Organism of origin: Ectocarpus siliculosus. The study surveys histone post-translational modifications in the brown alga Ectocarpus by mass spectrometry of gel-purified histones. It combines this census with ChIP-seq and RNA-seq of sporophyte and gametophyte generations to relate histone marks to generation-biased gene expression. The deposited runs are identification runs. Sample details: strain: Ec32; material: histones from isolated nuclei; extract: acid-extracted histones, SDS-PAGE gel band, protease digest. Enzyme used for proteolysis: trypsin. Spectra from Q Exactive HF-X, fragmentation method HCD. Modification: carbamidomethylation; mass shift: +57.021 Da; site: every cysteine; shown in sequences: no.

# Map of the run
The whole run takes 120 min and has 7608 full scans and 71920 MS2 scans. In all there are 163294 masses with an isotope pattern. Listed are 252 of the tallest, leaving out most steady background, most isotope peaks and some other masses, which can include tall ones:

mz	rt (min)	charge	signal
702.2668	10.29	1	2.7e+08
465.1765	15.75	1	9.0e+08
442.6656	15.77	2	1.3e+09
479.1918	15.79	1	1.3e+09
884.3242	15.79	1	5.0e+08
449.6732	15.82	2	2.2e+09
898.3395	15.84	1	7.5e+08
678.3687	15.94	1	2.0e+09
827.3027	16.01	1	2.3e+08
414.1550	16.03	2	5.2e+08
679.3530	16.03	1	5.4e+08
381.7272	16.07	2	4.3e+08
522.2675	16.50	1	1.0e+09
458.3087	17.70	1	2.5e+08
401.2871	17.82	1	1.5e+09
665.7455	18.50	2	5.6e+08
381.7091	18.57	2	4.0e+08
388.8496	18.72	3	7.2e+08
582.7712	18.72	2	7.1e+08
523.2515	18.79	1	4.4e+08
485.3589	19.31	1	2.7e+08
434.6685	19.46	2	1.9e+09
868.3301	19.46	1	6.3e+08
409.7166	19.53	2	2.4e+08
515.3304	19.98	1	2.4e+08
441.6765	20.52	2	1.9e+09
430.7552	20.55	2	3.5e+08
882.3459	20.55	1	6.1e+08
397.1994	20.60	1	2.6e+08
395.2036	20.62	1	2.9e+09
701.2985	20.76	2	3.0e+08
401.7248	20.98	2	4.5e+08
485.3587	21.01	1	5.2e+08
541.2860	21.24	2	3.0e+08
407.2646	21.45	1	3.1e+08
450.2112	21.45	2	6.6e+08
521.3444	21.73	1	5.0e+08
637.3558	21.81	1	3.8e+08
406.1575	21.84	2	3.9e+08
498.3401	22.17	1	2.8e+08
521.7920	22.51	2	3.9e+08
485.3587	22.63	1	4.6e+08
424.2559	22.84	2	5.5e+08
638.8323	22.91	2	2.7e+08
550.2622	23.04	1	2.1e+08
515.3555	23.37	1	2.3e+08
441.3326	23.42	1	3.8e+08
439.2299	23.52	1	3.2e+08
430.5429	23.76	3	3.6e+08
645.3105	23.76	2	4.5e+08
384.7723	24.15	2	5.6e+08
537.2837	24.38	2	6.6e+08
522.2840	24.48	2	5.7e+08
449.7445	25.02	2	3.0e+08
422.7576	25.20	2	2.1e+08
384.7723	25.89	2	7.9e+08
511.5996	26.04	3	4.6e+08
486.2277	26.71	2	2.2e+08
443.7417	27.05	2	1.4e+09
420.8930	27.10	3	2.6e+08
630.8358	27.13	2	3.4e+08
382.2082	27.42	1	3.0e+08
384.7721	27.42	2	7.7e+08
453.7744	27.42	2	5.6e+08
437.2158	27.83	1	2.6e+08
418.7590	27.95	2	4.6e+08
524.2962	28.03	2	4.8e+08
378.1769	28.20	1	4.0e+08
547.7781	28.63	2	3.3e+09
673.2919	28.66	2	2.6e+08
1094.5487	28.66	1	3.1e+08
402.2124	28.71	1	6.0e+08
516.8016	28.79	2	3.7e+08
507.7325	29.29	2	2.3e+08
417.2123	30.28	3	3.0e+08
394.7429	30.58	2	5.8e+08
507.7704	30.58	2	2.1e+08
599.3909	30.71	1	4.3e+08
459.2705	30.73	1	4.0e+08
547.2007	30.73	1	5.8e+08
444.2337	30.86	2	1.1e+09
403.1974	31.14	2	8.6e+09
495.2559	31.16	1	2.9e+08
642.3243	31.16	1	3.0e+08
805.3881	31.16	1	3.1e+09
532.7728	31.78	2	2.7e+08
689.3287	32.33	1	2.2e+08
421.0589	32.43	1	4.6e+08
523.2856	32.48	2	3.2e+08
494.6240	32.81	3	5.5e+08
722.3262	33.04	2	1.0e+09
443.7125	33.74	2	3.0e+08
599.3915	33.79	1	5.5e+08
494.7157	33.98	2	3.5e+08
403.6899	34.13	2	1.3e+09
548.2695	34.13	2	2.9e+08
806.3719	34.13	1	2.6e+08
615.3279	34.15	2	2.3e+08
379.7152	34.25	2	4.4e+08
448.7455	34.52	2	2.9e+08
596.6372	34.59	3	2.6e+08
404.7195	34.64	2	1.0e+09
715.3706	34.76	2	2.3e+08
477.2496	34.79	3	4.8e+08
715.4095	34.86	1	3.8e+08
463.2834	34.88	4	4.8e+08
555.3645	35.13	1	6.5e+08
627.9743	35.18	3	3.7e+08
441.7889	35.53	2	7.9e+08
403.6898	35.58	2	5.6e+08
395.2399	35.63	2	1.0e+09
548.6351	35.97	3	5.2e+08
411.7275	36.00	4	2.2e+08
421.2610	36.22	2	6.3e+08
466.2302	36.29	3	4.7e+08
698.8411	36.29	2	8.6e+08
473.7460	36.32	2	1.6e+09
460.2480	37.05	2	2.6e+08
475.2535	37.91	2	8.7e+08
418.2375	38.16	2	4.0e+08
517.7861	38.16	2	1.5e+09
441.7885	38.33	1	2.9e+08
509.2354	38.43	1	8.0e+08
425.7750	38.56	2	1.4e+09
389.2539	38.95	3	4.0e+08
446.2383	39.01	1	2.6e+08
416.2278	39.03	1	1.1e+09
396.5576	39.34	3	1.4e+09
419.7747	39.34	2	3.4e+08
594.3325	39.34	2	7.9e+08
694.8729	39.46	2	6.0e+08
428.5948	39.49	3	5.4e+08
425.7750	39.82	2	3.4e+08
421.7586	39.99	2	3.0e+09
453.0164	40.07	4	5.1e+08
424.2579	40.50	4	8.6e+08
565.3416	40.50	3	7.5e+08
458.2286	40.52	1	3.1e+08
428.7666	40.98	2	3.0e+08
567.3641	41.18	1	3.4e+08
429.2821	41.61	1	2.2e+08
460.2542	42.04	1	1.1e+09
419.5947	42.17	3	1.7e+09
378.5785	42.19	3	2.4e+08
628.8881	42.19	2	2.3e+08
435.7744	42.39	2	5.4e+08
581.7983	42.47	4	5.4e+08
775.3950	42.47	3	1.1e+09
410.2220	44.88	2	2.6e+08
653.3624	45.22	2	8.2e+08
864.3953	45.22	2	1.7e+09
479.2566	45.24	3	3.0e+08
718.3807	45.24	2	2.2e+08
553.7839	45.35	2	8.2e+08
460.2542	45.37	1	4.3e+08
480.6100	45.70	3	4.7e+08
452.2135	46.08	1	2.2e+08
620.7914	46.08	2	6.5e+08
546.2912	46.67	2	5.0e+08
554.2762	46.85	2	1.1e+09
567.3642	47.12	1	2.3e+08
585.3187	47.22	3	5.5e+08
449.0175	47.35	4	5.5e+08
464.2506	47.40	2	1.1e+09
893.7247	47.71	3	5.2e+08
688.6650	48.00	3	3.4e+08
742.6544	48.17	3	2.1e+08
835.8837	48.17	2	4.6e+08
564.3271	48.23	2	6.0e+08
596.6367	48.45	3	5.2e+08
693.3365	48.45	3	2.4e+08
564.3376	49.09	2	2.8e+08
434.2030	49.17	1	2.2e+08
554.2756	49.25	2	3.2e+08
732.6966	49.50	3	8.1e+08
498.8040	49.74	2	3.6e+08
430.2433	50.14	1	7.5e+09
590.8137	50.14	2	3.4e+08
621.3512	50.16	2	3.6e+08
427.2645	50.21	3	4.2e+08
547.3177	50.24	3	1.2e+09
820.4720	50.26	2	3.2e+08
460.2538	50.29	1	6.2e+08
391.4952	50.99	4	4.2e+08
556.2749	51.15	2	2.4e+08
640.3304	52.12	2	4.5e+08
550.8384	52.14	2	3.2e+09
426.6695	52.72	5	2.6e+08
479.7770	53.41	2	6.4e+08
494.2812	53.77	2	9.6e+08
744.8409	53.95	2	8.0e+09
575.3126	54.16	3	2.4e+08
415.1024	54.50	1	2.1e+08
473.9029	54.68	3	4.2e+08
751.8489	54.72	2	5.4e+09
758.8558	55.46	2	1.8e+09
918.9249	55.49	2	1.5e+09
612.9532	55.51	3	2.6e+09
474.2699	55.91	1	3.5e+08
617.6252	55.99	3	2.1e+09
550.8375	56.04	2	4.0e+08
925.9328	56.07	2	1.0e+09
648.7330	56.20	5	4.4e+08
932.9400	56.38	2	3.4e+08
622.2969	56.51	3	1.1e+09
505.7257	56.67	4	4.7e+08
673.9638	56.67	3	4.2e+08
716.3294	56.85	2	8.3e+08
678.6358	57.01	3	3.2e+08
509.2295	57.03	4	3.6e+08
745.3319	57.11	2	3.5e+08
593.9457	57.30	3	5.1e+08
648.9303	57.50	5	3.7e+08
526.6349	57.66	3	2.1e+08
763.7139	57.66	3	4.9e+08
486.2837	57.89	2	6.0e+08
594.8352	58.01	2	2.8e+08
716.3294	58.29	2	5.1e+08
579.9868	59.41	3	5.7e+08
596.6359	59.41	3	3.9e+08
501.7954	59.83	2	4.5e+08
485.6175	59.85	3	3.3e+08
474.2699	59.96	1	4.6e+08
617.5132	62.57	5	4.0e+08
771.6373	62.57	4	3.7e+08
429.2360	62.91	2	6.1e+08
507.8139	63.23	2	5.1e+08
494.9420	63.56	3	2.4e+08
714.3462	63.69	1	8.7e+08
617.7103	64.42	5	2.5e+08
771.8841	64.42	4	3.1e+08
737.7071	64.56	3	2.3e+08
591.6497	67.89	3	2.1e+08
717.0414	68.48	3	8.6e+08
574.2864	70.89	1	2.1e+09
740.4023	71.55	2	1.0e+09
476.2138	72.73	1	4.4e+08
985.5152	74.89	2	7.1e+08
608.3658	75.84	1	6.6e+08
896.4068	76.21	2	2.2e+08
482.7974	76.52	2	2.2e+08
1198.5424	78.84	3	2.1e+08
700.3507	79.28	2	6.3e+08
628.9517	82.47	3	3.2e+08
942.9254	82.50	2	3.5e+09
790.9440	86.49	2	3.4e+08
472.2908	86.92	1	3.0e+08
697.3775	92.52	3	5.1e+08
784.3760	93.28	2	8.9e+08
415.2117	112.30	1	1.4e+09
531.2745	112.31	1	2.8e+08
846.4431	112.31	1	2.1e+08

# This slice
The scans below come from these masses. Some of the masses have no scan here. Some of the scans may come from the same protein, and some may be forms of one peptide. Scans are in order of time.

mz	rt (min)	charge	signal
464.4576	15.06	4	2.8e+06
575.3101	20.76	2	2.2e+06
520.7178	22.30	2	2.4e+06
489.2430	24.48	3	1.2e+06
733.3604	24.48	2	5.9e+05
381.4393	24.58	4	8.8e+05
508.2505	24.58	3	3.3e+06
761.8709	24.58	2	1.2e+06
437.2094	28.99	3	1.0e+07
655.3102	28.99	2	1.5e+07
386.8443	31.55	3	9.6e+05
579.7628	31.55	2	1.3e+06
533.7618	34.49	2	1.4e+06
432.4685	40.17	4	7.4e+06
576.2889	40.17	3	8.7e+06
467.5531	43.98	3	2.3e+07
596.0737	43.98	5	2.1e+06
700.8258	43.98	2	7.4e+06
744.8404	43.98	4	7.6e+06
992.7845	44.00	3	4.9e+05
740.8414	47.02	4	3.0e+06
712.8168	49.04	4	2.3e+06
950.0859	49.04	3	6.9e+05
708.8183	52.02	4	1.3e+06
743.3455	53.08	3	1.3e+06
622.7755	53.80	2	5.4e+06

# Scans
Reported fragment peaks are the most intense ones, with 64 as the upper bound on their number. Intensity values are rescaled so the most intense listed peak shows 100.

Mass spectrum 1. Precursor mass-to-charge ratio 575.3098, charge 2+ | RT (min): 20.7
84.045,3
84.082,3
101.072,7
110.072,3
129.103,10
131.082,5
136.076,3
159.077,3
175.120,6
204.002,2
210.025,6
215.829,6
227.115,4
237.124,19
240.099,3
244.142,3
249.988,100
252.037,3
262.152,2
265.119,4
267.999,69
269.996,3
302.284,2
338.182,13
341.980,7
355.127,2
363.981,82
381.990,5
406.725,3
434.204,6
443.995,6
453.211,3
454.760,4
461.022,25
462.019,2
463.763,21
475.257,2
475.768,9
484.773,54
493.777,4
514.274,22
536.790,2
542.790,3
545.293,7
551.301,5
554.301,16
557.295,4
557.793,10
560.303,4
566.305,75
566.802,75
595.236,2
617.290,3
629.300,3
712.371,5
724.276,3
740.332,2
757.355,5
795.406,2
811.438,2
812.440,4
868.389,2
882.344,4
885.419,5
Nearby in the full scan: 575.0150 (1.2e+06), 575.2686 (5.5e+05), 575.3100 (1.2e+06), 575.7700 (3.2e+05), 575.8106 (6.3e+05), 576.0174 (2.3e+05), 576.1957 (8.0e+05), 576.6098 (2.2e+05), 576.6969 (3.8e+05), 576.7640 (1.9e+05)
Peak labels: nothing assigned
Best candidate: no peptide assigned

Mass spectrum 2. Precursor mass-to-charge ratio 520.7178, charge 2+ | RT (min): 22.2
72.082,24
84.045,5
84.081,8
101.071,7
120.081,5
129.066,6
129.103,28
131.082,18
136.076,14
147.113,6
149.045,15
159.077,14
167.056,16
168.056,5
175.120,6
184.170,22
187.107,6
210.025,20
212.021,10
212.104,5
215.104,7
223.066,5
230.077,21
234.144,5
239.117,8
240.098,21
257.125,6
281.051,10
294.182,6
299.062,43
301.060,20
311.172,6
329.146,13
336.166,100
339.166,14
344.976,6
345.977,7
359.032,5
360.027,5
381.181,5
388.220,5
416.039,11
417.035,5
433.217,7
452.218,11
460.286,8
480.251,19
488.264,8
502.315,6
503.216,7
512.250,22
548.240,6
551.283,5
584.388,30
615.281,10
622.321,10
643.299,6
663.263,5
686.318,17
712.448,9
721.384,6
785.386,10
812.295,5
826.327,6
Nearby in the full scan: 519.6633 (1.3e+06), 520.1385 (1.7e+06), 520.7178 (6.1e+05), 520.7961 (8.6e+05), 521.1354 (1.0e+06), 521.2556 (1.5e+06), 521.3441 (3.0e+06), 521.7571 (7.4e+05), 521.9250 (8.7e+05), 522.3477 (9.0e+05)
Peak labels: imm(V) = 72.08; imm(Y) = 136.08; b2 = 215.10; y5 = 433.22; a2 = 187.11; y8 = 826.33; y6 = 548.24; y1 = 175.12; y7 = 663.26
Best candidate: VDYDDGGSGR (high, 90%)
Probably mixed in: QQVAYAM(+15.99)SK (2+), giving y1 = 147.11; y2 = 234.14; b2 = 257.13; y3 = 381.18; y4 = 452.22; y5 = 615.28; y6 = 686.32; y7 = 785.39

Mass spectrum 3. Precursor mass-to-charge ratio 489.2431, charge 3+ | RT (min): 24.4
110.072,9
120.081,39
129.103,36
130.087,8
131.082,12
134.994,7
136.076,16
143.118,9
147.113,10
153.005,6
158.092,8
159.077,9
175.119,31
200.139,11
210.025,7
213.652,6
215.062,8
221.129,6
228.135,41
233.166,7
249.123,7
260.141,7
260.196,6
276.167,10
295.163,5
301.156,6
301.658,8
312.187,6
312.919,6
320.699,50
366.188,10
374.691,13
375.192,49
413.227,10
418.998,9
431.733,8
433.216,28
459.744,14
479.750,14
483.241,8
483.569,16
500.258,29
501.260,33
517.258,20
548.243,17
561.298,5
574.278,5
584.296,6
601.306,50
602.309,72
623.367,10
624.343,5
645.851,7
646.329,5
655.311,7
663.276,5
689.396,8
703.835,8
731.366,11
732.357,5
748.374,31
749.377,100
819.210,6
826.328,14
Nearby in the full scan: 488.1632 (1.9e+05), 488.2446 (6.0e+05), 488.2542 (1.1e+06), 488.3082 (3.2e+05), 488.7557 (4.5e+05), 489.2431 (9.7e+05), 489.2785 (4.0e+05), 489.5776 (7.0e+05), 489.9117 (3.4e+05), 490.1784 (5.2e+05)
Relative to scan 2, the neutral mass is about 425.29 Da heavier. The peaks in common include scan 2's y1, y5, y6, y7 and y8.
Peak labels: b5 2+ = 320.70; y1 = 175.12; y5 = 433.22; b8 2+ = 517.26; y6 = 548.24; precursor-NH3 3+ = 483.57; imm(Y) = 136.08; b7 2+ = 459.74; y8 = 826.33; b5-NH3 = 623.37; y1-NH3 = 158.09; precursor-H2O 3+ = 483.24; y12 2+ = 655.31; b5-NH3 2+ = 312.19; b3 2+ = 213.65; b10 2+ = 574.28; y7 = 663.28
Best candidate: RIRVDYDDGGSGR (very high, 99%)
Probably mixed in: GGIFTSHTR (2+), giving b3 = 228.14; y2 = 276.17; y3 = 413.23; y4 = 500.26; y5 = 601.31; y6 = 748.37

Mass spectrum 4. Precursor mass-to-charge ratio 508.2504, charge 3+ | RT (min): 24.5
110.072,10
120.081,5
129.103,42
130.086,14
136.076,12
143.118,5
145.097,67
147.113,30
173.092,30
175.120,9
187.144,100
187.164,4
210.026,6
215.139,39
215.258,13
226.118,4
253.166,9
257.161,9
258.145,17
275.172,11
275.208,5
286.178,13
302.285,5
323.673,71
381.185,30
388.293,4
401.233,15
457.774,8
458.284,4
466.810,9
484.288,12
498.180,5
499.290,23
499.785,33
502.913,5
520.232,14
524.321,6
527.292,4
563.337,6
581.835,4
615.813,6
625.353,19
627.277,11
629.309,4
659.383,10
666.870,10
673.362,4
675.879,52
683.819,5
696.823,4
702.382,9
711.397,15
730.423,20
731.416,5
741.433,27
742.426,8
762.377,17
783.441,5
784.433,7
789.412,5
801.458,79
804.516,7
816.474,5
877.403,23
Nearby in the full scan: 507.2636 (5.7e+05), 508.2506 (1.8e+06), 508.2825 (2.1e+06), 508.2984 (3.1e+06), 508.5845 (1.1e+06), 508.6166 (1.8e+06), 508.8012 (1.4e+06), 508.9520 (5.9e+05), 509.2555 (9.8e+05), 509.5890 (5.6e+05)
Peak labels: y7 2+ = 323.67; y8 2+ = 381.19; b7 = 877.40; b6 = 762.38; y10 2+ = 520.23; imm(Y) = 136.08; b4 = 484.29; y12 2+ = 627.28; b2-NH3 = 253.17; y1 = 175.12; y7-NH3 = 629.31; y13-NH3 2+ = 696.82
Best candidate: IRVDYDDGGSGRGR (high, 90%)

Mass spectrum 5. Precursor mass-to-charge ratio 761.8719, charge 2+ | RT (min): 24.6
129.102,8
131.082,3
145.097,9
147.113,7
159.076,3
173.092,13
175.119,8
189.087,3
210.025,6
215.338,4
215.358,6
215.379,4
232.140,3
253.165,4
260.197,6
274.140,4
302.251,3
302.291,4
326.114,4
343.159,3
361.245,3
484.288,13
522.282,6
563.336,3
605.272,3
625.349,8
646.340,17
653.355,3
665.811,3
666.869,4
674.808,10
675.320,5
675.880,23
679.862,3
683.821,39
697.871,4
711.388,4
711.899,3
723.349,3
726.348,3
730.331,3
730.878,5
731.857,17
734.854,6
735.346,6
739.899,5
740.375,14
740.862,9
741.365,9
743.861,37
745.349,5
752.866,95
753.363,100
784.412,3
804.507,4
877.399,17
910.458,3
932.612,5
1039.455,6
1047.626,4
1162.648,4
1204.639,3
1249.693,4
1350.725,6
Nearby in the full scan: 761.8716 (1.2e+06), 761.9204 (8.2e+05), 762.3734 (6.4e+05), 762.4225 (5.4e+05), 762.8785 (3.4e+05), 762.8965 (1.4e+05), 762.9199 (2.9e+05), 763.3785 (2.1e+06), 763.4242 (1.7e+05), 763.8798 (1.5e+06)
The same neutral mass as scan 4, in a different charge state and at about the same time. Recurring here: scan 4's b4, b7 and y1.
Peak labels: precursor-NH3 2+ = 753.36; precursor-H2O 2+ = 752.87; b7 = 877.40; y7 = 646.34; b4 = 484.29; b13 2+ = 674.81; y1 = 175.12; y10 = 1039.46; b6-NH3 = 745.35; b2-NH3 = 253.17; y2 = 232.14; b13-H2O 2+ = 665.81
Best candidate: IRVDYDDGGSGRGR (high, 90%)
Probably mixed in: TATSDDKKLTTTLK (2+), giving y1 = 147.11; b2 = 173.09; y2 = 260.20; b3 = 274.14; y3 = 361.25; y5 = 563.34; y8 = 932.61; y11 = 1249.69

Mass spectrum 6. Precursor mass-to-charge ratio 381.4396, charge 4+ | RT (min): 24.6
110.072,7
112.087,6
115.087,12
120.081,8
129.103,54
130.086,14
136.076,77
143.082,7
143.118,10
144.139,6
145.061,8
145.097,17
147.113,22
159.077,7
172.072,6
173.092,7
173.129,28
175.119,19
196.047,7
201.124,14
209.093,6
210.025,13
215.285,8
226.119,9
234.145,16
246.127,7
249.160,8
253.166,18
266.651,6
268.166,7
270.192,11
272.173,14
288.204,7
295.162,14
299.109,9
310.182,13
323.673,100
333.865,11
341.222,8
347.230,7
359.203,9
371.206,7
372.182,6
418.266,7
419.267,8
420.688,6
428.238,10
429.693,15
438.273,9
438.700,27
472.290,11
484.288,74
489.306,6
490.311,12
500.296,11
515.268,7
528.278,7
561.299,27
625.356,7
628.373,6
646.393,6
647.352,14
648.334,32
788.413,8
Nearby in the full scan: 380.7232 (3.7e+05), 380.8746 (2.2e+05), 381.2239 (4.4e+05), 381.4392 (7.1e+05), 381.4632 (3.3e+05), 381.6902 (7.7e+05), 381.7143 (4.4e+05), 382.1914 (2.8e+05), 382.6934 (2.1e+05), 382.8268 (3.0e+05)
Same neutral mass as scan 4, at another charge and at about the same time. Recurring here: that scan's b4, y1 and y7 2+.
Peak labels: y7 2+ = 323.67; imm(Y) = 136.08; b4 = 484.29; y9 2+ = 438.70; y1 = 175.12; b2-NH3 = 253.17; y9-H2O 2+ = 429.69; y3 3+ = 130.09; y6 2+ = 295.16; b5 = 647.35; b2 = 270.19; y4-NH3 = 428.24; internal GS = 145.06; y5-NH3 = 515.27; internal RVD = 371.21; y8-H2O 2+ = 372.18; imm(R-NH3) = 112.09; y5 2+ = 266.65
Best candidate: IRVDYDDGGSGRGR (very high, 99%)

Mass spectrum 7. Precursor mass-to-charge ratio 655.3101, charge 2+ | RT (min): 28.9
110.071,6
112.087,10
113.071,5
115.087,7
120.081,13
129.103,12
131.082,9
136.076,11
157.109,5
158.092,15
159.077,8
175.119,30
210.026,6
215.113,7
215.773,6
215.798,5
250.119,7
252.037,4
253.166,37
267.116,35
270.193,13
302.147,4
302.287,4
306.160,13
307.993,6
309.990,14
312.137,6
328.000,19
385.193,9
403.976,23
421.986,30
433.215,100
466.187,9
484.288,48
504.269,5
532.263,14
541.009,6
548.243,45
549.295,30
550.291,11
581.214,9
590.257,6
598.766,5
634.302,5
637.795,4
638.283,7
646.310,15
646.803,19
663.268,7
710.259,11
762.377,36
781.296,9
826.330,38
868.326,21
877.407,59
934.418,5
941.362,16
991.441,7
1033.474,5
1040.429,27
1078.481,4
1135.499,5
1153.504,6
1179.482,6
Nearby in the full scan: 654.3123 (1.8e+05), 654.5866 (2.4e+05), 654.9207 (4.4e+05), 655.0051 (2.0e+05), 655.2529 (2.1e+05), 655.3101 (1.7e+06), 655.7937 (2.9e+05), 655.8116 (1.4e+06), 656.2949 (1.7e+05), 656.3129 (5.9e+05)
Relative to scan 3, this peptide measures about 156.10 Da lighter. Shared peaks include scan 3's y1, y5, y6, y7 and y8.
Peak labels: y5 = 433.22; b7 = 877.41; b4 = 484.29; y6 = 548.24; y8 = 826.33; b2-NH3 = 253.17; b6 = 762.38; y1 = 175.12; y10 = 1040.43; precursor-NH3 2+ = 646.80; y9 = 941.36; precursor-H2O 2+ = 646.31; y1-NH3 = 158.09; b2 = 270.19; imm(Y) = 136.08; imm(R-NH3) = 112.09; y7 = 663.27; y2-NH3 = 215.11; b9 = 991.44; y11-NH3 2+ = 590.26; b11 = 1135.50; y11 2+ = 598.77; b8 = 934.42; y1-H2O = 157.11; b10 = 1078.48; y3-NH3 = 302.15
Best candidate: IRVDYDDGGSGR (very high, 99%)

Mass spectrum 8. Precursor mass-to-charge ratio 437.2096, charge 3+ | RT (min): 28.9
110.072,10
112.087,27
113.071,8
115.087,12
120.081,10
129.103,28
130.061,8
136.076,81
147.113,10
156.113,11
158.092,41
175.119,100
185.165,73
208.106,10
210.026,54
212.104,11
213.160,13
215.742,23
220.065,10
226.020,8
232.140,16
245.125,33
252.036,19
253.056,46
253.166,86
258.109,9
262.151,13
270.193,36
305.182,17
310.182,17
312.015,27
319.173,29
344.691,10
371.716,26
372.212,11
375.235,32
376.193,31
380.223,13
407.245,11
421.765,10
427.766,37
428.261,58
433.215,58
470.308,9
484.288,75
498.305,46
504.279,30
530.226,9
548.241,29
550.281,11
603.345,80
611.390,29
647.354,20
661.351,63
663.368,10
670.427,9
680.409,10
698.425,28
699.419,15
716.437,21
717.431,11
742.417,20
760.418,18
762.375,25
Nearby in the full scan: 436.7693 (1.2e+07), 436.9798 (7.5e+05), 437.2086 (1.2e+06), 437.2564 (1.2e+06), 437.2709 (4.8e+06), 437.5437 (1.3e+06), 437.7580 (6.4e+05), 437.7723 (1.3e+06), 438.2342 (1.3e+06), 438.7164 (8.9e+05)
Same neutral mass as scan 7, at another charge and at about the same time. Shared peaks include scan 7's b2, b4, b6, y1, y5 and y6.
Peak labels: y1 = 175.12; b2-NH3 = 253.17; imm(Y) = 136.08; b4 = 484.29; y5 = 433.22; y1-NH3 = 158.09; b2 = 270.19; y4 = 376.19; y3 = 319.17; y6 = 548.24; imm(R-NH3) = 112.09; b6 = 762.38; b5 = 647.35; y2 = 232.14; y5-H2O 2+ = 208.11; y6-H2O = 530.23
Best candidate: IRVDYDDGGSGR (very high, 99%)

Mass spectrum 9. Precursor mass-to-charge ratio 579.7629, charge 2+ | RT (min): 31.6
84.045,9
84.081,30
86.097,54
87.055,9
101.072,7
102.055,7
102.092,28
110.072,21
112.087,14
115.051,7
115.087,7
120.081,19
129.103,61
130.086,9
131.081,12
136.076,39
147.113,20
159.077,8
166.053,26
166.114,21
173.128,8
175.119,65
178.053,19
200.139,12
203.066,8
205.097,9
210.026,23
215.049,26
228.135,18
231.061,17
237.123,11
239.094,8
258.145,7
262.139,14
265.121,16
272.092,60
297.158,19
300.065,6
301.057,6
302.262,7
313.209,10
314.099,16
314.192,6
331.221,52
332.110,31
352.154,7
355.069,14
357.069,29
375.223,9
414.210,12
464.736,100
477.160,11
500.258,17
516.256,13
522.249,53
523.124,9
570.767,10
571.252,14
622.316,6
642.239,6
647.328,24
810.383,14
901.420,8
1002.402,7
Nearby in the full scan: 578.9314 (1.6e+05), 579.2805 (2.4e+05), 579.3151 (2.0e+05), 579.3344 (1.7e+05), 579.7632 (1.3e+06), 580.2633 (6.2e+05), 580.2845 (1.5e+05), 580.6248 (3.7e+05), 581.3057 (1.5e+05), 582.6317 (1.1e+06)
Peak labels: y7 2+ = 464.74; y1 = 175.12; y8 2+ = 522.25; y2 = 331.22; imm(Y) = 136.08; b3 = 332.11; y5-NH3 = 647.33; imm(F) = 120.08; b2 = 231.06; y4-NH3 = 500.26; internal TY = 265.12; b3-H2O = 314.10; precursor-NH3 2+ = 571.25; y6-NH3 = 810.38; imm(R-NH3) = 112.09; y6 2+ = 414.21; internal TY-CO = 237.12; b4-H2O = 477.16; y2-H2O = 313.21; a2 = 203.07; b5 = 642.24; y2-NH3 = 314.19
Best candidate: DDTYFADRR (very high, 99%)

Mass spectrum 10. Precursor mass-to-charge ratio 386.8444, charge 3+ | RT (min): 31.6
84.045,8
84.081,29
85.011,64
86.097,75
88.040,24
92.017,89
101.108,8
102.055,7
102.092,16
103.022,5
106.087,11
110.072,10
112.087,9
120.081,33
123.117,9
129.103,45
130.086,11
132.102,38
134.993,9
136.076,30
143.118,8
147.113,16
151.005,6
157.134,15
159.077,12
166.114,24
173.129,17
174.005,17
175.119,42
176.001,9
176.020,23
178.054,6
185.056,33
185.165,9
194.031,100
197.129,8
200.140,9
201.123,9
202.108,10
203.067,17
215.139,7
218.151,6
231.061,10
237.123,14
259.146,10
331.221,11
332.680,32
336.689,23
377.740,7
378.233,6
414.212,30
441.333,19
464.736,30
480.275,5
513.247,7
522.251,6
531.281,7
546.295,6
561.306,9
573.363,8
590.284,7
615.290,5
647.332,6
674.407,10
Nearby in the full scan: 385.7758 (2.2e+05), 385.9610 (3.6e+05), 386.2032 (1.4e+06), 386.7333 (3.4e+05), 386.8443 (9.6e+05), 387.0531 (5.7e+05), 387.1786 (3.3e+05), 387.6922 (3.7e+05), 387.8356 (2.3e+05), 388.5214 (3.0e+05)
Same neutral mass as scan 9, at another charge and at about the same time. The peaks in common include scan 9's b2, y1, y2, y6 2+, y7 2+ and y8 2+.
Peak labels: y1 = 175.12; imm(F) = 120.08; y5 2+ = 332.68; imm(Y) = 136.08; y7 2+ = 464.74; y6 2+ = 414.21; a1 = 88.04; y2 2+ = 166.11; a2 = 203.07; y2 = 331.22; b2 = 231.06; y4 2+ = 259.15; imm(R-NH3) = 112.09; y8-H2O 2+ = 513.25; y8 2+ = 522.25; y5-NH3 = 647.33
Best candidate: DDTYFADRR (very high, 99%)

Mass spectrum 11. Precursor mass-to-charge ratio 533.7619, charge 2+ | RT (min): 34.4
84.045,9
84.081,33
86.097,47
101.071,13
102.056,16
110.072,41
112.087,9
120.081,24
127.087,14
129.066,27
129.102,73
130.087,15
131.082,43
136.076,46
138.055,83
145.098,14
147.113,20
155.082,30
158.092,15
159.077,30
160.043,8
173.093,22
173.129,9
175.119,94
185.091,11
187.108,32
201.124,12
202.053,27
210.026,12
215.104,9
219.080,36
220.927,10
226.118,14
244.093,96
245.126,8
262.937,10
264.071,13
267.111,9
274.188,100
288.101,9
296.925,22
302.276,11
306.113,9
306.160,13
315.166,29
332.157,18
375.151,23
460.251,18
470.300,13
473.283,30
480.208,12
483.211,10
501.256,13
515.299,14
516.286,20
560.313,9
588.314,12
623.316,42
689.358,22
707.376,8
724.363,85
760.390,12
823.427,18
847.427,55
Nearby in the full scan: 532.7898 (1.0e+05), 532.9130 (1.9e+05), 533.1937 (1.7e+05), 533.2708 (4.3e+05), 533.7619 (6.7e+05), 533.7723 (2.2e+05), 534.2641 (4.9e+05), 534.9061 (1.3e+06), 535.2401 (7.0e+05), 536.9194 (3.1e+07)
Peak labels: y2 = 274.19; b3 = 244.09; y1 = 175.12; y6 = 724.36; imm(Y) = 136.08; y5 = 623.32; b2 = 129.07; y7 = 823.43; y4 = 460.25; y1-NH3 = 158.09; a2 = 101.07; imm(R-NH3) = 112.09
Best candidate: AGDVTYADVR (very high, 99%)

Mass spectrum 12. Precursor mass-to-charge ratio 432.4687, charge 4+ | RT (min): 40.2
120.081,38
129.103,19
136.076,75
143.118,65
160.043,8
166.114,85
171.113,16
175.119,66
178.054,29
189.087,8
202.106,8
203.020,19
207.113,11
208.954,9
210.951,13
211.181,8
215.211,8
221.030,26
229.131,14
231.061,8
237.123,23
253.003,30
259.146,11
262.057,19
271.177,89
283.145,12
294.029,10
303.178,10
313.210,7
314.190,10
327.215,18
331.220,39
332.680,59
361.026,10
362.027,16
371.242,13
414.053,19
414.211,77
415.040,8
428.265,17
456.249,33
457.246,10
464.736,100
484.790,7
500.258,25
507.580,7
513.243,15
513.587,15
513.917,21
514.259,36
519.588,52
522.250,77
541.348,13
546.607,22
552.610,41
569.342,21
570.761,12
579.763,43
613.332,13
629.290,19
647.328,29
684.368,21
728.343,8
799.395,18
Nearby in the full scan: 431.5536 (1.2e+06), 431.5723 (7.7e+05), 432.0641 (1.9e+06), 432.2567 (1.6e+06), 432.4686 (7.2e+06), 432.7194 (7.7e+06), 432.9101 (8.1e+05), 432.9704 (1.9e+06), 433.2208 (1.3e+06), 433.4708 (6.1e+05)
Relative to scan 10, the neutral mass is about 568.33 Da heavier. The peaks in common include that scan's y1, y2, y2 2+, y4 2+, y5 2+, y6 2+, y7 2+ and y8 2+. Shifted by that mass: that scan's b2 to 799.40 (b7 here).
Peak labels: y7 2+ = 464.74; y2 2+ = 166.11; y6 2+ = 414.21; y8 2+ = 522.25; imm(Y) = 136.08; y1 = 175.12; a2 = 143.12; y5 2+ = 332.68; y12 3+ = 519.59; y9 2+ = 579.76; y13 3+ = 552.61; y2 = 331.22; imm(F) = 120.08; internal RELD = 514.26; y5-NH3 = 647.33; y4-NH3 = 500.26; b6 = 684.37; b5 = 569.34; b3 = 327.22; b7 = 799.40; b2 = 171.11; y8-H2O 2+ = 513.24; a5 = 541.35; y9-H2O 2+ = 570.76; y4 2+ = 259.15; y2-NH3 = 314.19; internal DD = 231.06; y2-H2O = 313.21
Best candidate: AVRELDDTYFADRR (very high, 99%)

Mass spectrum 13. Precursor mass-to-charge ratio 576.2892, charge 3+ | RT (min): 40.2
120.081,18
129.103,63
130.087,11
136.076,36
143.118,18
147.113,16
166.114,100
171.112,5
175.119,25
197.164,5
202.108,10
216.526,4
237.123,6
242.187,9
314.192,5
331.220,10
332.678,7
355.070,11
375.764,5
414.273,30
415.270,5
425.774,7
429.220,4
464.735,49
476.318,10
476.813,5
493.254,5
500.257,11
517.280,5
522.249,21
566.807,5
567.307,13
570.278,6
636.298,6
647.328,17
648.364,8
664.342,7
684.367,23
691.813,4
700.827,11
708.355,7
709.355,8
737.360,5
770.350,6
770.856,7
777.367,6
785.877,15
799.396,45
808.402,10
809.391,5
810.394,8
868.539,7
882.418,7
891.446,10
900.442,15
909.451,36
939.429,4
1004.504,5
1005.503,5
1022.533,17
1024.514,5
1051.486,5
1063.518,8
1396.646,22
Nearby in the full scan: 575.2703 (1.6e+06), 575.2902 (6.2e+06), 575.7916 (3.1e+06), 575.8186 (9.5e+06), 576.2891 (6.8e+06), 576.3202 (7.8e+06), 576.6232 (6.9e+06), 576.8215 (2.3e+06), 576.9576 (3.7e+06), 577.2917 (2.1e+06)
The same neutral mass as scan 12, at another charge and at about the same time. The peaks in common include scan 12's b6, b7, y1, y2, y2 2+, y5 2+, y7 2+ and y8 2+.
Peak labels: y2 2+ = 166.11; y7 2+ = 464.74; b7 = 799.40; imm(Y) = 136.08; y1 = 175.12; b6 = 684.37; b12 = 1396.65; y8 2+ = 522.25; imm(F) = 120.08; a2 = 143.12; y5-NH3 = 647.33; b8 = 900.44; y4-NH3 = 500.26; y11 2+ = 700.83; y2 = 331.22; y6-NH3 = 810.39; b9 = 1063.52; b8-H2O = 882.42; y5 2+ = 332.68; y5 = 664.34; y12-NH3 2+ isotope = 770.86; y12-NH3 2+ = 770.35; y10 2+ = 636.30; precursor-H2O 3+ = 570.28; y6-H2O = 809.39; b2 = 171.11; y2-NH3 = 314.19; y4 = 517.28; y3-NH3 = 429.22; y11-H2O 2+ = 691.81
Best candidate: AVRELDDTYFADRR (very high, 99%)
Probably mixed in: KLTCSFPGIK (2+), giving y1 = 147.11; b2 = 242.19; y4 = 414.27; b6 = 737.36; y7 = 808.40; y8 = 909.45; y9 = 1022.53

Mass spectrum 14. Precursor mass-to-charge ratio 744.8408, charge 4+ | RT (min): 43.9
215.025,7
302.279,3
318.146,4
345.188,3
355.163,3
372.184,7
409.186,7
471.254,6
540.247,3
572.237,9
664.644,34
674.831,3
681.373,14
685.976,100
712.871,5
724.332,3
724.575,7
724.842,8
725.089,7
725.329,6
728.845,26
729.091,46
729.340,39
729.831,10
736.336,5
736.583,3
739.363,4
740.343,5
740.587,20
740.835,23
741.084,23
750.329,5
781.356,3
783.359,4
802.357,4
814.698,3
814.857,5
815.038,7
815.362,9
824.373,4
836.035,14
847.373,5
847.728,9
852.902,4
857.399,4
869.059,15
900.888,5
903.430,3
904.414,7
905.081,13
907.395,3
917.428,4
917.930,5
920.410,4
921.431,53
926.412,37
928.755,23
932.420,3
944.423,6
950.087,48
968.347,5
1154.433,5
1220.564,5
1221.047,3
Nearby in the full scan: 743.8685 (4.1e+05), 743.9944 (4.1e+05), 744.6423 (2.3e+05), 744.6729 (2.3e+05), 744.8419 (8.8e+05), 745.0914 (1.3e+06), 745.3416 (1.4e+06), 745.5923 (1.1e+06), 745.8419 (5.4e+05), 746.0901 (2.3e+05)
Peak labels: y18 3+ = 685.98; b9 = 921.43; y26 3+ = 950.09; precursor-CH4SO 4+ isotope = 729.09; precursor-CH4SO 4+ 2nd isotope = 729.34; y25 3+ = 926.41; precursor-CH4SO 4+ = 728.85; precursor-NH3 4+ 2nd isotope = 741.08; precursor-NH3 4+ isotope = 740.84; precursor-NH3 4+ = 740.59; y23 3+ = 869.06; y22 3+ = 836.04; y14 2+ isotope = 815.36; y9 2+ = 572.24; b4 = 372.18; y3 = 409.19; b9-NH3 = 904.41; b5 = 471.25; y14 2+ = 814.86; b18 2+ isotope = 917.93; precursor-H2O 4+ = 740.34; y13 2+ = 750.33; y16 2+ = 900.89; y21 3+ = 802.36; b14 2+ = 739.36; b17 2+ = 852.90; b18 2+ = 917.43; y19 3+ = 724.33; y3-CH4SO = 345.19; y9-CH4SO 2+ = 540.25; b4-NH3 = 355.16; b9-H2O = 903.43; y8-CH4SO = 932.42; y24 3+ = 907.40; b13 2+ = 674.83
Best candidate: KAGDVTYADVRGDEGVAEFSNRDDM(+15.99)SR (very high, 99%)

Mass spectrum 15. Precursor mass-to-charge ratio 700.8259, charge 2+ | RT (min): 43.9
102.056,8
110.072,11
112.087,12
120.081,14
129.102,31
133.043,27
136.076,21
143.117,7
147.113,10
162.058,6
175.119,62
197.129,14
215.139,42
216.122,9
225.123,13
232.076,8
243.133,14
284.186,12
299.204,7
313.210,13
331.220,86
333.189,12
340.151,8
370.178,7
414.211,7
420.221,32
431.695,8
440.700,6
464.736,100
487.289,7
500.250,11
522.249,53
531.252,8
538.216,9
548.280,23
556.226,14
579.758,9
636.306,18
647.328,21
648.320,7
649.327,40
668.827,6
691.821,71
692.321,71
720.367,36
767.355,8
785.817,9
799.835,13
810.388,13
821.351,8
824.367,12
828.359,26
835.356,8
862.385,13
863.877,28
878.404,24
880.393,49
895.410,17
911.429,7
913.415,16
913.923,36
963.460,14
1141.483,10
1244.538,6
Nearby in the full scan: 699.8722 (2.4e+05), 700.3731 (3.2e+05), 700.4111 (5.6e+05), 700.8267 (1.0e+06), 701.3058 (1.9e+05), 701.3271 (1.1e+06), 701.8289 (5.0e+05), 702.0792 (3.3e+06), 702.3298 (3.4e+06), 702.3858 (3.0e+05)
Against scan 10, this peptide measures about 242.13 Da heavier. Recurring here: scan 10's y1, y2, y6 2+, y7 2+ and y8 2+.
Peak labels: y7 2+ = 464.74; y2 = 331.22; precursor-H2O 2+ isotope = 692.32; precursor-H2O 2+ = 691.82; y1 = 175.12; y8 2+ = 522.25; a2 = 215.14; y5-NH3 = 647.33; imm(Y) = 136.08; y10 2+ = 636.31; b5-H2O = 556.23; imm(F) = 120.08; b2 = 243.13; y6-NH3 = 810.39; y2-H2O = 313.21; b2-H2O = 225.12; imm(R-NH3) = 112.09; y9-NH3 = 1141.48; y9 2+ = 579.76; a1 = 102.06; b3-H2O = 340.15; y6 2+ = 414.21; y7-NH3 = 911.43
Best candidate: ELDDTYFADRR (very high, 99%)

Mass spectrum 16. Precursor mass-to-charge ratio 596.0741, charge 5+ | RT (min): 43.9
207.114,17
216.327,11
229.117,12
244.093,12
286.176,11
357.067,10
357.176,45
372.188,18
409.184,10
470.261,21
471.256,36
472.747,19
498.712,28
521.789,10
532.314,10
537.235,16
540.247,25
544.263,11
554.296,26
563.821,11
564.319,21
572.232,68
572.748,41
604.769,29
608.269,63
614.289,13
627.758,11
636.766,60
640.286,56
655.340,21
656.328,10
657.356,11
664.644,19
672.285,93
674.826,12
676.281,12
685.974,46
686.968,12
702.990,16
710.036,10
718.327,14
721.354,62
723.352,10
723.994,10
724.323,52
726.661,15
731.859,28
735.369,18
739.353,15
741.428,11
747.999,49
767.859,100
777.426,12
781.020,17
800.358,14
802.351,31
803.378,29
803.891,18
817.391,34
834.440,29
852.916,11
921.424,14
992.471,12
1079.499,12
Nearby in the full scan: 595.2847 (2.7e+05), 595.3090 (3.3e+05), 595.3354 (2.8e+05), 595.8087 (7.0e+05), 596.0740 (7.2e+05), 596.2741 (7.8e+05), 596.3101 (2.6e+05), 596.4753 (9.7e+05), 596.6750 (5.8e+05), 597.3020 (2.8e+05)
Same neutral mass as scan 14, at another charge and at about the same time. Shared peaks include scan 14's b9, b13 2+, b14 2+, b17 2+, y3, y18 3+, y19 3+ and y21 3+.
Peak labels: b15 2+ = 767.86; y11 2+ = 672.29; y10 2+ = 636.77; y11-CH4SO 2+ = 640.29; y19 3+ = 724.32; y20 3+ = 748.00; y18 3+ = 685.97; b5 = 471.26; b16 2+ = 817.39; y21 3+ = 802.35; y10-CH4SO 2+ = 604.77; y8 2+ = 498.71; b6-H2O = 554.30; b4 = 372.19; b7 = 735.37; b14 2+ = 739.35; b9 = 921.42; b13 2+ = 674.83; internal AGD = 244.09; b17 2+ = 852.92; y10-H2O 2+ = 627.76; y3 = 409.18
Best candidate: KAGDVTYADVRGDEGVAEFSNRDDM(+15.99)SR (very high, 99%)
Probably mixed in: LDQLIADM(+15.99)AGK (2+), giving b2 = 229.12; b3 = 357.18; b4 = 470.26; y5 = 537.24; y6 = 608.27; y7 = 721.35; y8 = 834.44

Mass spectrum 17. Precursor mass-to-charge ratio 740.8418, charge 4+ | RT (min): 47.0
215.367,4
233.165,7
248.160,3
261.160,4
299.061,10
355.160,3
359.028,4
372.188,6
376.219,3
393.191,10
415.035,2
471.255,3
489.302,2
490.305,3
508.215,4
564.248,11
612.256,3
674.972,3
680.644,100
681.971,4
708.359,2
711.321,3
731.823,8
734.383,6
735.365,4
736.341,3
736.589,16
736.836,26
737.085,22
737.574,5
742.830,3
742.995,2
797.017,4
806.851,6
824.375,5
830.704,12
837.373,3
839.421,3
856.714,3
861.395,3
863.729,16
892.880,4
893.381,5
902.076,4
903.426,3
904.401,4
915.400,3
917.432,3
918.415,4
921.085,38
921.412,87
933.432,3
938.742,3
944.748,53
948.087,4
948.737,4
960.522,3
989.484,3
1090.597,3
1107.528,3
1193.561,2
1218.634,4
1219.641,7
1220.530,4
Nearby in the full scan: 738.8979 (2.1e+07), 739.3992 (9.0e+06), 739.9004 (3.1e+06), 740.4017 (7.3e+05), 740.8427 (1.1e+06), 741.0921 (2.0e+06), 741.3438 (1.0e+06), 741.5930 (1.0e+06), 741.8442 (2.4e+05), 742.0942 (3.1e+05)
Relative to scan 14, the neutral mass is about 16.00 Da lighter. Recurring here: scan 14's b4, b5 and b18 2+. Moved by the same mass, divided by the ion's charge: scan 14's y3 to 393.19, y9 2+ to 564.25, y14 2+ to 806.85, y16 2+ to 892.88, y18 3+ to 680.64.
Peak labels: y18 3+ = 680.64; y25 3+ isotope = 921.41; y26 3+ = 944.75; y25 3+ = 921.09; precursor-NH3 4+ isotope = 736.84; precursor-NH3 4+ 2nd isotope = 737.09; y23 3+ = 863.73; precursor-NH3 4+ = 736.59; y22 3+ = 830.70; y9 2+ = 564.25; y3 = 393.19; y14 2+ = 806.85; b4 = 372.19; y7 = 893.38; y4 = 508.22; y16 2+ = 892.88; y21 3+ = 797.02; y24 3+ = 902.08; b7 = 735.37; b9-NH3 = 904.40; b24 3+ = 856.71; b18 2+ = 917.43; b9-H2O = 903.43; b5 = 471.26; precursor-H2O 4+ = 736.34; b4-NH3 = 355.16
Best candidate: KAGDVTYADVRGDEGVAEFSNRDDMSR (very high, 99%)

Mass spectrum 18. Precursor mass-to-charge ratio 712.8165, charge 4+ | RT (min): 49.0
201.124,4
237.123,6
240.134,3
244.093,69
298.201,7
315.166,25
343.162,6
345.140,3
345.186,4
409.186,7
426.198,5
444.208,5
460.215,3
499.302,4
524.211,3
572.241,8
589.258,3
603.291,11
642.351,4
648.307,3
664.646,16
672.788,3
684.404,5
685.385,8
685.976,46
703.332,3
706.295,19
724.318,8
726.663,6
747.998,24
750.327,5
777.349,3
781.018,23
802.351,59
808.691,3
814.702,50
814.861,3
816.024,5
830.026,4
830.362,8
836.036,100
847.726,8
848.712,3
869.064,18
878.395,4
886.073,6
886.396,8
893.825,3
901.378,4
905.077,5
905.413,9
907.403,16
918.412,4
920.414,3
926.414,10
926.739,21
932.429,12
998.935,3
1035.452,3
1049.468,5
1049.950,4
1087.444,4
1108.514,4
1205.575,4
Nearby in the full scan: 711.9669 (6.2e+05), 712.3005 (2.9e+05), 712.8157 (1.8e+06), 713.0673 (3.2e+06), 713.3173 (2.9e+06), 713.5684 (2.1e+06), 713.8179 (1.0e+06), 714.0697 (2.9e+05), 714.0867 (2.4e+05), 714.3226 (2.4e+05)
Relative to scan 14, this peptide measures about 128.10 Da lighter. Recurring here: that scan's y14 2+, y18 3+, y19 3+, y21 3+, y22 3+, y23 3+, y24 3+ and y25 3+. Shifted by that mass: that scan's b4 to 244.09 (b3 here), b5 to 343.16 (b4 here).
Peak labels: y22 3+ = 836.04; b3 = 244.09; y21 3+ = 802.35; y18 3+ = 685.98; a4 = 315.17; y20 3+ = 748.00; y23 3+ = 869.06; y24 3+ = 907.40; y25 3+ = 926.41; y19 3+ = 724.32; y9 2+ = 572.24; y3 = 409.19; b4 = 343.16; b5 = 444.21; b5-H2O = 426.20; y13 2+ = 750.33; y3-CH4SO = 345.19; b18-NH3 2+ = 918.41; internal VT = 201.12; y4 = 524.21; y14 2+ = 814.86; b6-H2O = 589.26; y4-CH4SO = 460.22
Best candidate: AGDVTYADVRGDEGVAEFSNRDDM(+15.99)SR (very high, 99%)

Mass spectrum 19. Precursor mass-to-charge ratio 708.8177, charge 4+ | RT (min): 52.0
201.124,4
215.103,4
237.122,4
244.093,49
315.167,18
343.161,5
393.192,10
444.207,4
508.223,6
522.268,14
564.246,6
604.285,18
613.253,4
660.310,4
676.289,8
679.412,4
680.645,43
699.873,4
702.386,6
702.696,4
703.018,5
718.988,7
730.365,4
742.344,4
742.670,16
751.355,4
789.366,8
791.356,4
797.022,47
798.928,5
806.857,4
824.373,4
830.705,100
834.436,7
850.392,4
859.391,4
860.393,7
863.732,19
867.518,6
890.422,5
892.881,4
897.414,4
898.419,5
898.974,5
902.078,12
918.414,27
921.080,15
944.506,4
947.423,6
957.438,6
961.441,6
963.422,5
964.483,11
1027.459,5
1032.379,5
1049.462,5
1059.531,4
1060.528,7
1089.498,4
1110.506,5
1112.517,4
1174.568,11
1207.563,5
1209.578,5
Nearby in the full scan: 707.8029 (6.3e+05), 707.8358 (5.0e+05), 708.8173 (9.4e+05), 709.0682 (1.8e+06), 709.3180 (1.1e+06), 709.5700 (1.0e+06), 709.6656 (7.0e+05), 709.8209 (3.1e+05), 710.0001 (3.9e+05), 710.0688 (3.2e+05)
Against scan 18, this peptide measures about 16.00 Da lighter. Recurring here: scan 18's b3, b4 and b5. Shifted by that mass, divided by the ion's charge: that scan's y3 to 393.19, y4 to 508.22, y9 2+ to 564.25, y13 2+ to 742.34, y14 2+ to 806.86.
Peak labels: y22 3+ = 830.71; b3 = 244.09; y21 3+ = 797.02; y18 3+ = 680.65; b18-NH3 2+ = 918.41; y23 3+ = 863.73; a4 = 315.17; y20 3+ = 742.67; y25 3+ = 921.08; y24 3+ = 902.08; y3 = 393.19; y19 3+ = 718.99; b19-H2O 2+ = 961.44; y9 2+ = 564.25; y4 = 508.22; b20 2+ = 1027.46; b4 = 343.16; y14 2+ = 806.86; y16 2+ = 892.88; y13 2+ = 742.34; b5 = 444.21; internal VT = 201.12; internal DV = 215.10
Best candidate: AGDVTYADVRGDEGVAEFSNRDDMSR (very high, 99%)

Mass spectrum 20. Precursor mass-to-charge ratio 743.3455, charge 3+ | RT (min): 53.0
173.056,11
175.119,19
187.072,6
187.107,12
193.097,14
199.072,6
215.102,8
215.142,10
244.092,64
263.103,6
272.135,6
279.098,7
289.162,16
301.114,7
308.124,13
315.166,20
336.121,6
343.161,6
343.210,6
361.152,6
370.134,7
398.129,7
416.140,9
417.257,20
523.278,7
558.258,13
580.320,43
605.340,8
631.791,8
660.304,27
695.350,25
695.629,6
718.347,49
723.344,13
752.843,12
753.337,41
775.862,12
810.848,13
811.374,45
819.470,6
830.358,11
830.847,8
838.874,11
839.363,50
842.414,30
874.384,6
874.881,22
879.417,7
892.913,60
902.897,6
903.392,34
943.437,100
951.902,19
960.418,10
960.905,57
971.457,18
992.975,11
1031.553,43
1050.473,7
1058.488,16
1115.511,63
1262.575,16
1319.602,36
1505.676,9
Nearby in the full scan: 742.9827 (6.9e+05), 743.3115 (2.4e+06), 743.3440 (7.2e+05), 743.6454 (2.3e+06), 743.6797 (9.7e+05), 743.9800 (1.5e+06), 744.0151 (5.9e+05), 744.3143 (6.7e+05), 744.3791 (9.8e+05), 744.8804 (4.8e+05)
Peak labels: y17 2+ = 943.44; b3 = 244.09; y16 2+ = 892.91; y13 2+ = 718.35; y15 2+ = 811.37; b15 2+ = 753.34; y12-NH3 = 1319.60; b7-H2O = 660.30; a4 = 315.17; y1 = 175.12; y2 = 289.16; y6 = 723.34; y14 2+ = 775.86; internal DV-CO = 187.11; internal GD = 173.06; y18 2+ = 992.98; b15 = 1505.68; internal DV = 215.10; y8 = 879.42; y19 2+ = 1050.47; b9-H2O = 874.38; internal AD = 187.07; b4 = 343.16; y2-NH3 = 272.14
Best candidate: AGDVTYADVRGDEGVAEFSNR (very high, 99%)

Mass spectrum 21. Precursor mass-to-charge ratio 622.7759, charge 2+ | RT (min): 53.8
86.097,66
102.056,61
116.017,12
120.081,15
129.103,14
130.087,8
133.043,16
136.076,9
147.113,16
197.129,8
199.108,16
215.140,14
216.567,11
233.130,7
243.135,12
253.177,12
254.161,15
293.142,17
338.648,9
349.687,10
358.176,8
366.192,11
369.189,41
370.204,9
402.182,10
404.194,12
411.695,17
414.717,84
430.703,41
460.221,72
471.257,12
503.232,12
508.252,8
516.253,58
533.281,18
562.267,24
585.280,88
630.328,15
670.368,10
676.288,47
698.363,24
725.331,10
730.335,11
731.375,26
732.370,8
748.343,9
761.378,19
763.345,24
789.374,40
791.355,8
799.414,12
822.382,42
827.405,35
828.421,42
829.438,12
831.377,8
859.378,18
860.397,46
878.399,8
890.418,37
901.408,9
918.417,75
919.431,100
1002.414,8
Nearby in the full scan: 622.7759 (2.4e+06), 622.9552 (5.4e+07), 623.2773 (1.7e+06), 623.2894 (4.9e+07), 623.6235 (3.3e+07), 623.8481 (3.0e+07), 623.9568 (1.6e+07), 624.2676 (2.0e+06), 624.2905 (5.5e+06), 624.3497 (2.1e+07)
Peak labels: imm(L/I) = 86.10; a1 = 102.06; imm(F) = 120.08; a2 = 215.14; b2 = 243.14; imm(Y) = 136.08; y4 = 508.25; y8 = 1002.41
Best candidate: ELDDTYFADR (low, 60%); something else (low, 40%)

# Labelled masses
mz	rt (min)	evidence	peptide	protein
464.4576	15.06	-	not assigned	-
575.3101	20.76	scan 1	not assigned	-
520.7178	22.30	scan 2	VDYDDGGSGR	Similar to arginine/serine-rich splicing factor 7 (D7G5E4)
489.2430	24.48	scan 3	RIRVDYDDGGSGR	Similar to arginine/serine-rich splicing factor 7 (D7G5E4)
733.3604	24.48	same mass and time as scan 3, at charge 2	RIRVDYDDGGSGR	Similar to arginine/serine-rich splicing factor 7 (D7G5E4)
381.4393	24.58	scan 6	IRVDYDDGGSGRGR	Similar to arginine/serine-rich splicing factor 7 (D7G5E4)
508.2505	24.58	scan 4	IRVDYDDGGSGRGR	Similar to arginine/serine-rich splicing factor 7 (D7G5E4)
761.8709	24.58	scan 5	IRVDYDDGGSGRGR	Similar to arginine/serine-rich splicing factor 7 (D7G5E4)
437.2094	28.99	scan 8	IRVDYDDGGSGR	Similar to arginine/serine-rich splicing factor 7 (D7G5E4)
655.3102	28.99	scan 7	IRVDYDDGGSGR	Similar to arginine/serine-rich splicing factor 7 (D7G5E4)
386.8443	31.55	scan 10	DDTYFADRR	Similar to arginine/serine-rich splicing factor 7 (D7G5E4)
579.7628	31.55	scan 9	DDTYFADRR	Similar to arginine/serine-rich splicing factor 7 (D7G5E4)
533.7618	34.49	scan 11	AGDVTYADVR	Similar to arginine/serine-rich splicing factor 7 (D7G5E4)
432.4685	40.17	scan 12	AVRELDDTYFADRR	Similar to arginine/serine-rich splicing factor 7 (D7G5E4)
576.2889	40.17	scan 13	AVRELDDTYFADRR	Similar to arginine/serine-rich splicing factor 7 (D7G5E4)
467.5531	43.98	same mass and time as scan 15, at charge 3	ELDDTYFADRR	Similar to arginine/serine-rich splicing factor 7 (D7G5E4)
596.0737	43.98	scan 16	KAGDVTYADVRGDEGVAEFSNRDDM(+15.99)SR	Similar to arginine/serine-rich splicing factor 7 (D7G5E4)
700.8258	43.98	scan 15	ELDDTYFADRR	Similar to arginine/serine-rich splicing factor 7 (D7G5E4)
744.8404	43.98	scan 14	KAGDVTYADVRGDEGVAEFSNRDDM(+15.99)SR	Similar to arginine/serine-rich splicing factor 7 (D7G5E4)
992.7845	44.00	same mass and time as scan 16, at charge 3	KAGDVTYADVRGDEGVAEFSNRDDM(+15.99)SR	Similar to arginine/serine-rich splicing factor 7 (D7G5E4)
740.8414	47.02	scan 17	KAGDVTYADVRGDEGVAEFSNRDDMSR	Similar to arginine/serine-rich splicing factor 7 (D7G5E4)
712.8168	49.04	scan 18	AGDVTYADVRGDEGVAEFSNRDDM(+15.99)SR	Similar to arginine/serine-rich splicing factor 7 (D7G5E4)
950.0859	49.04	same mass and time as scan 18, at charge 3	AGDVTYADVRGDEGVAEFSNRDDM(+15.99)SR	Similar to arginine/serine-rich splicing factor 7 (D7G5E4)
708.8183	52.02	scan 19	AGDVTYADVRGDEGVAEFSNRDDMSR	Similar to arginine/serine-rich splicing factor 7 (D7G5E4)
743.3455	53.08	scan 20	AGDVTYADVRGDEGVAEFSNR	Similar to arginine/serine-rich splicing factor 7 (D7G5E4)
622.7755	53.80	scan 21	ELDDTYFADR (uncertain)	Similar to arginine/serine-rich splicing factor 7 (D7G5E4), if the peptide is right

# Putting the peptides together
- Scans 2, 3, 4, 5, 6, 7, 8, 9, 10, 11, 12, 13, 14, 15, 16, 17, 18, 19 and 20: 11 peptides of Similar to arginine/serine-rich splicing factor 7 (Esi_0638_0002, D7G5E4). These scans cover residues 147-201 of its 249 residues. Scan 21 may belong here too.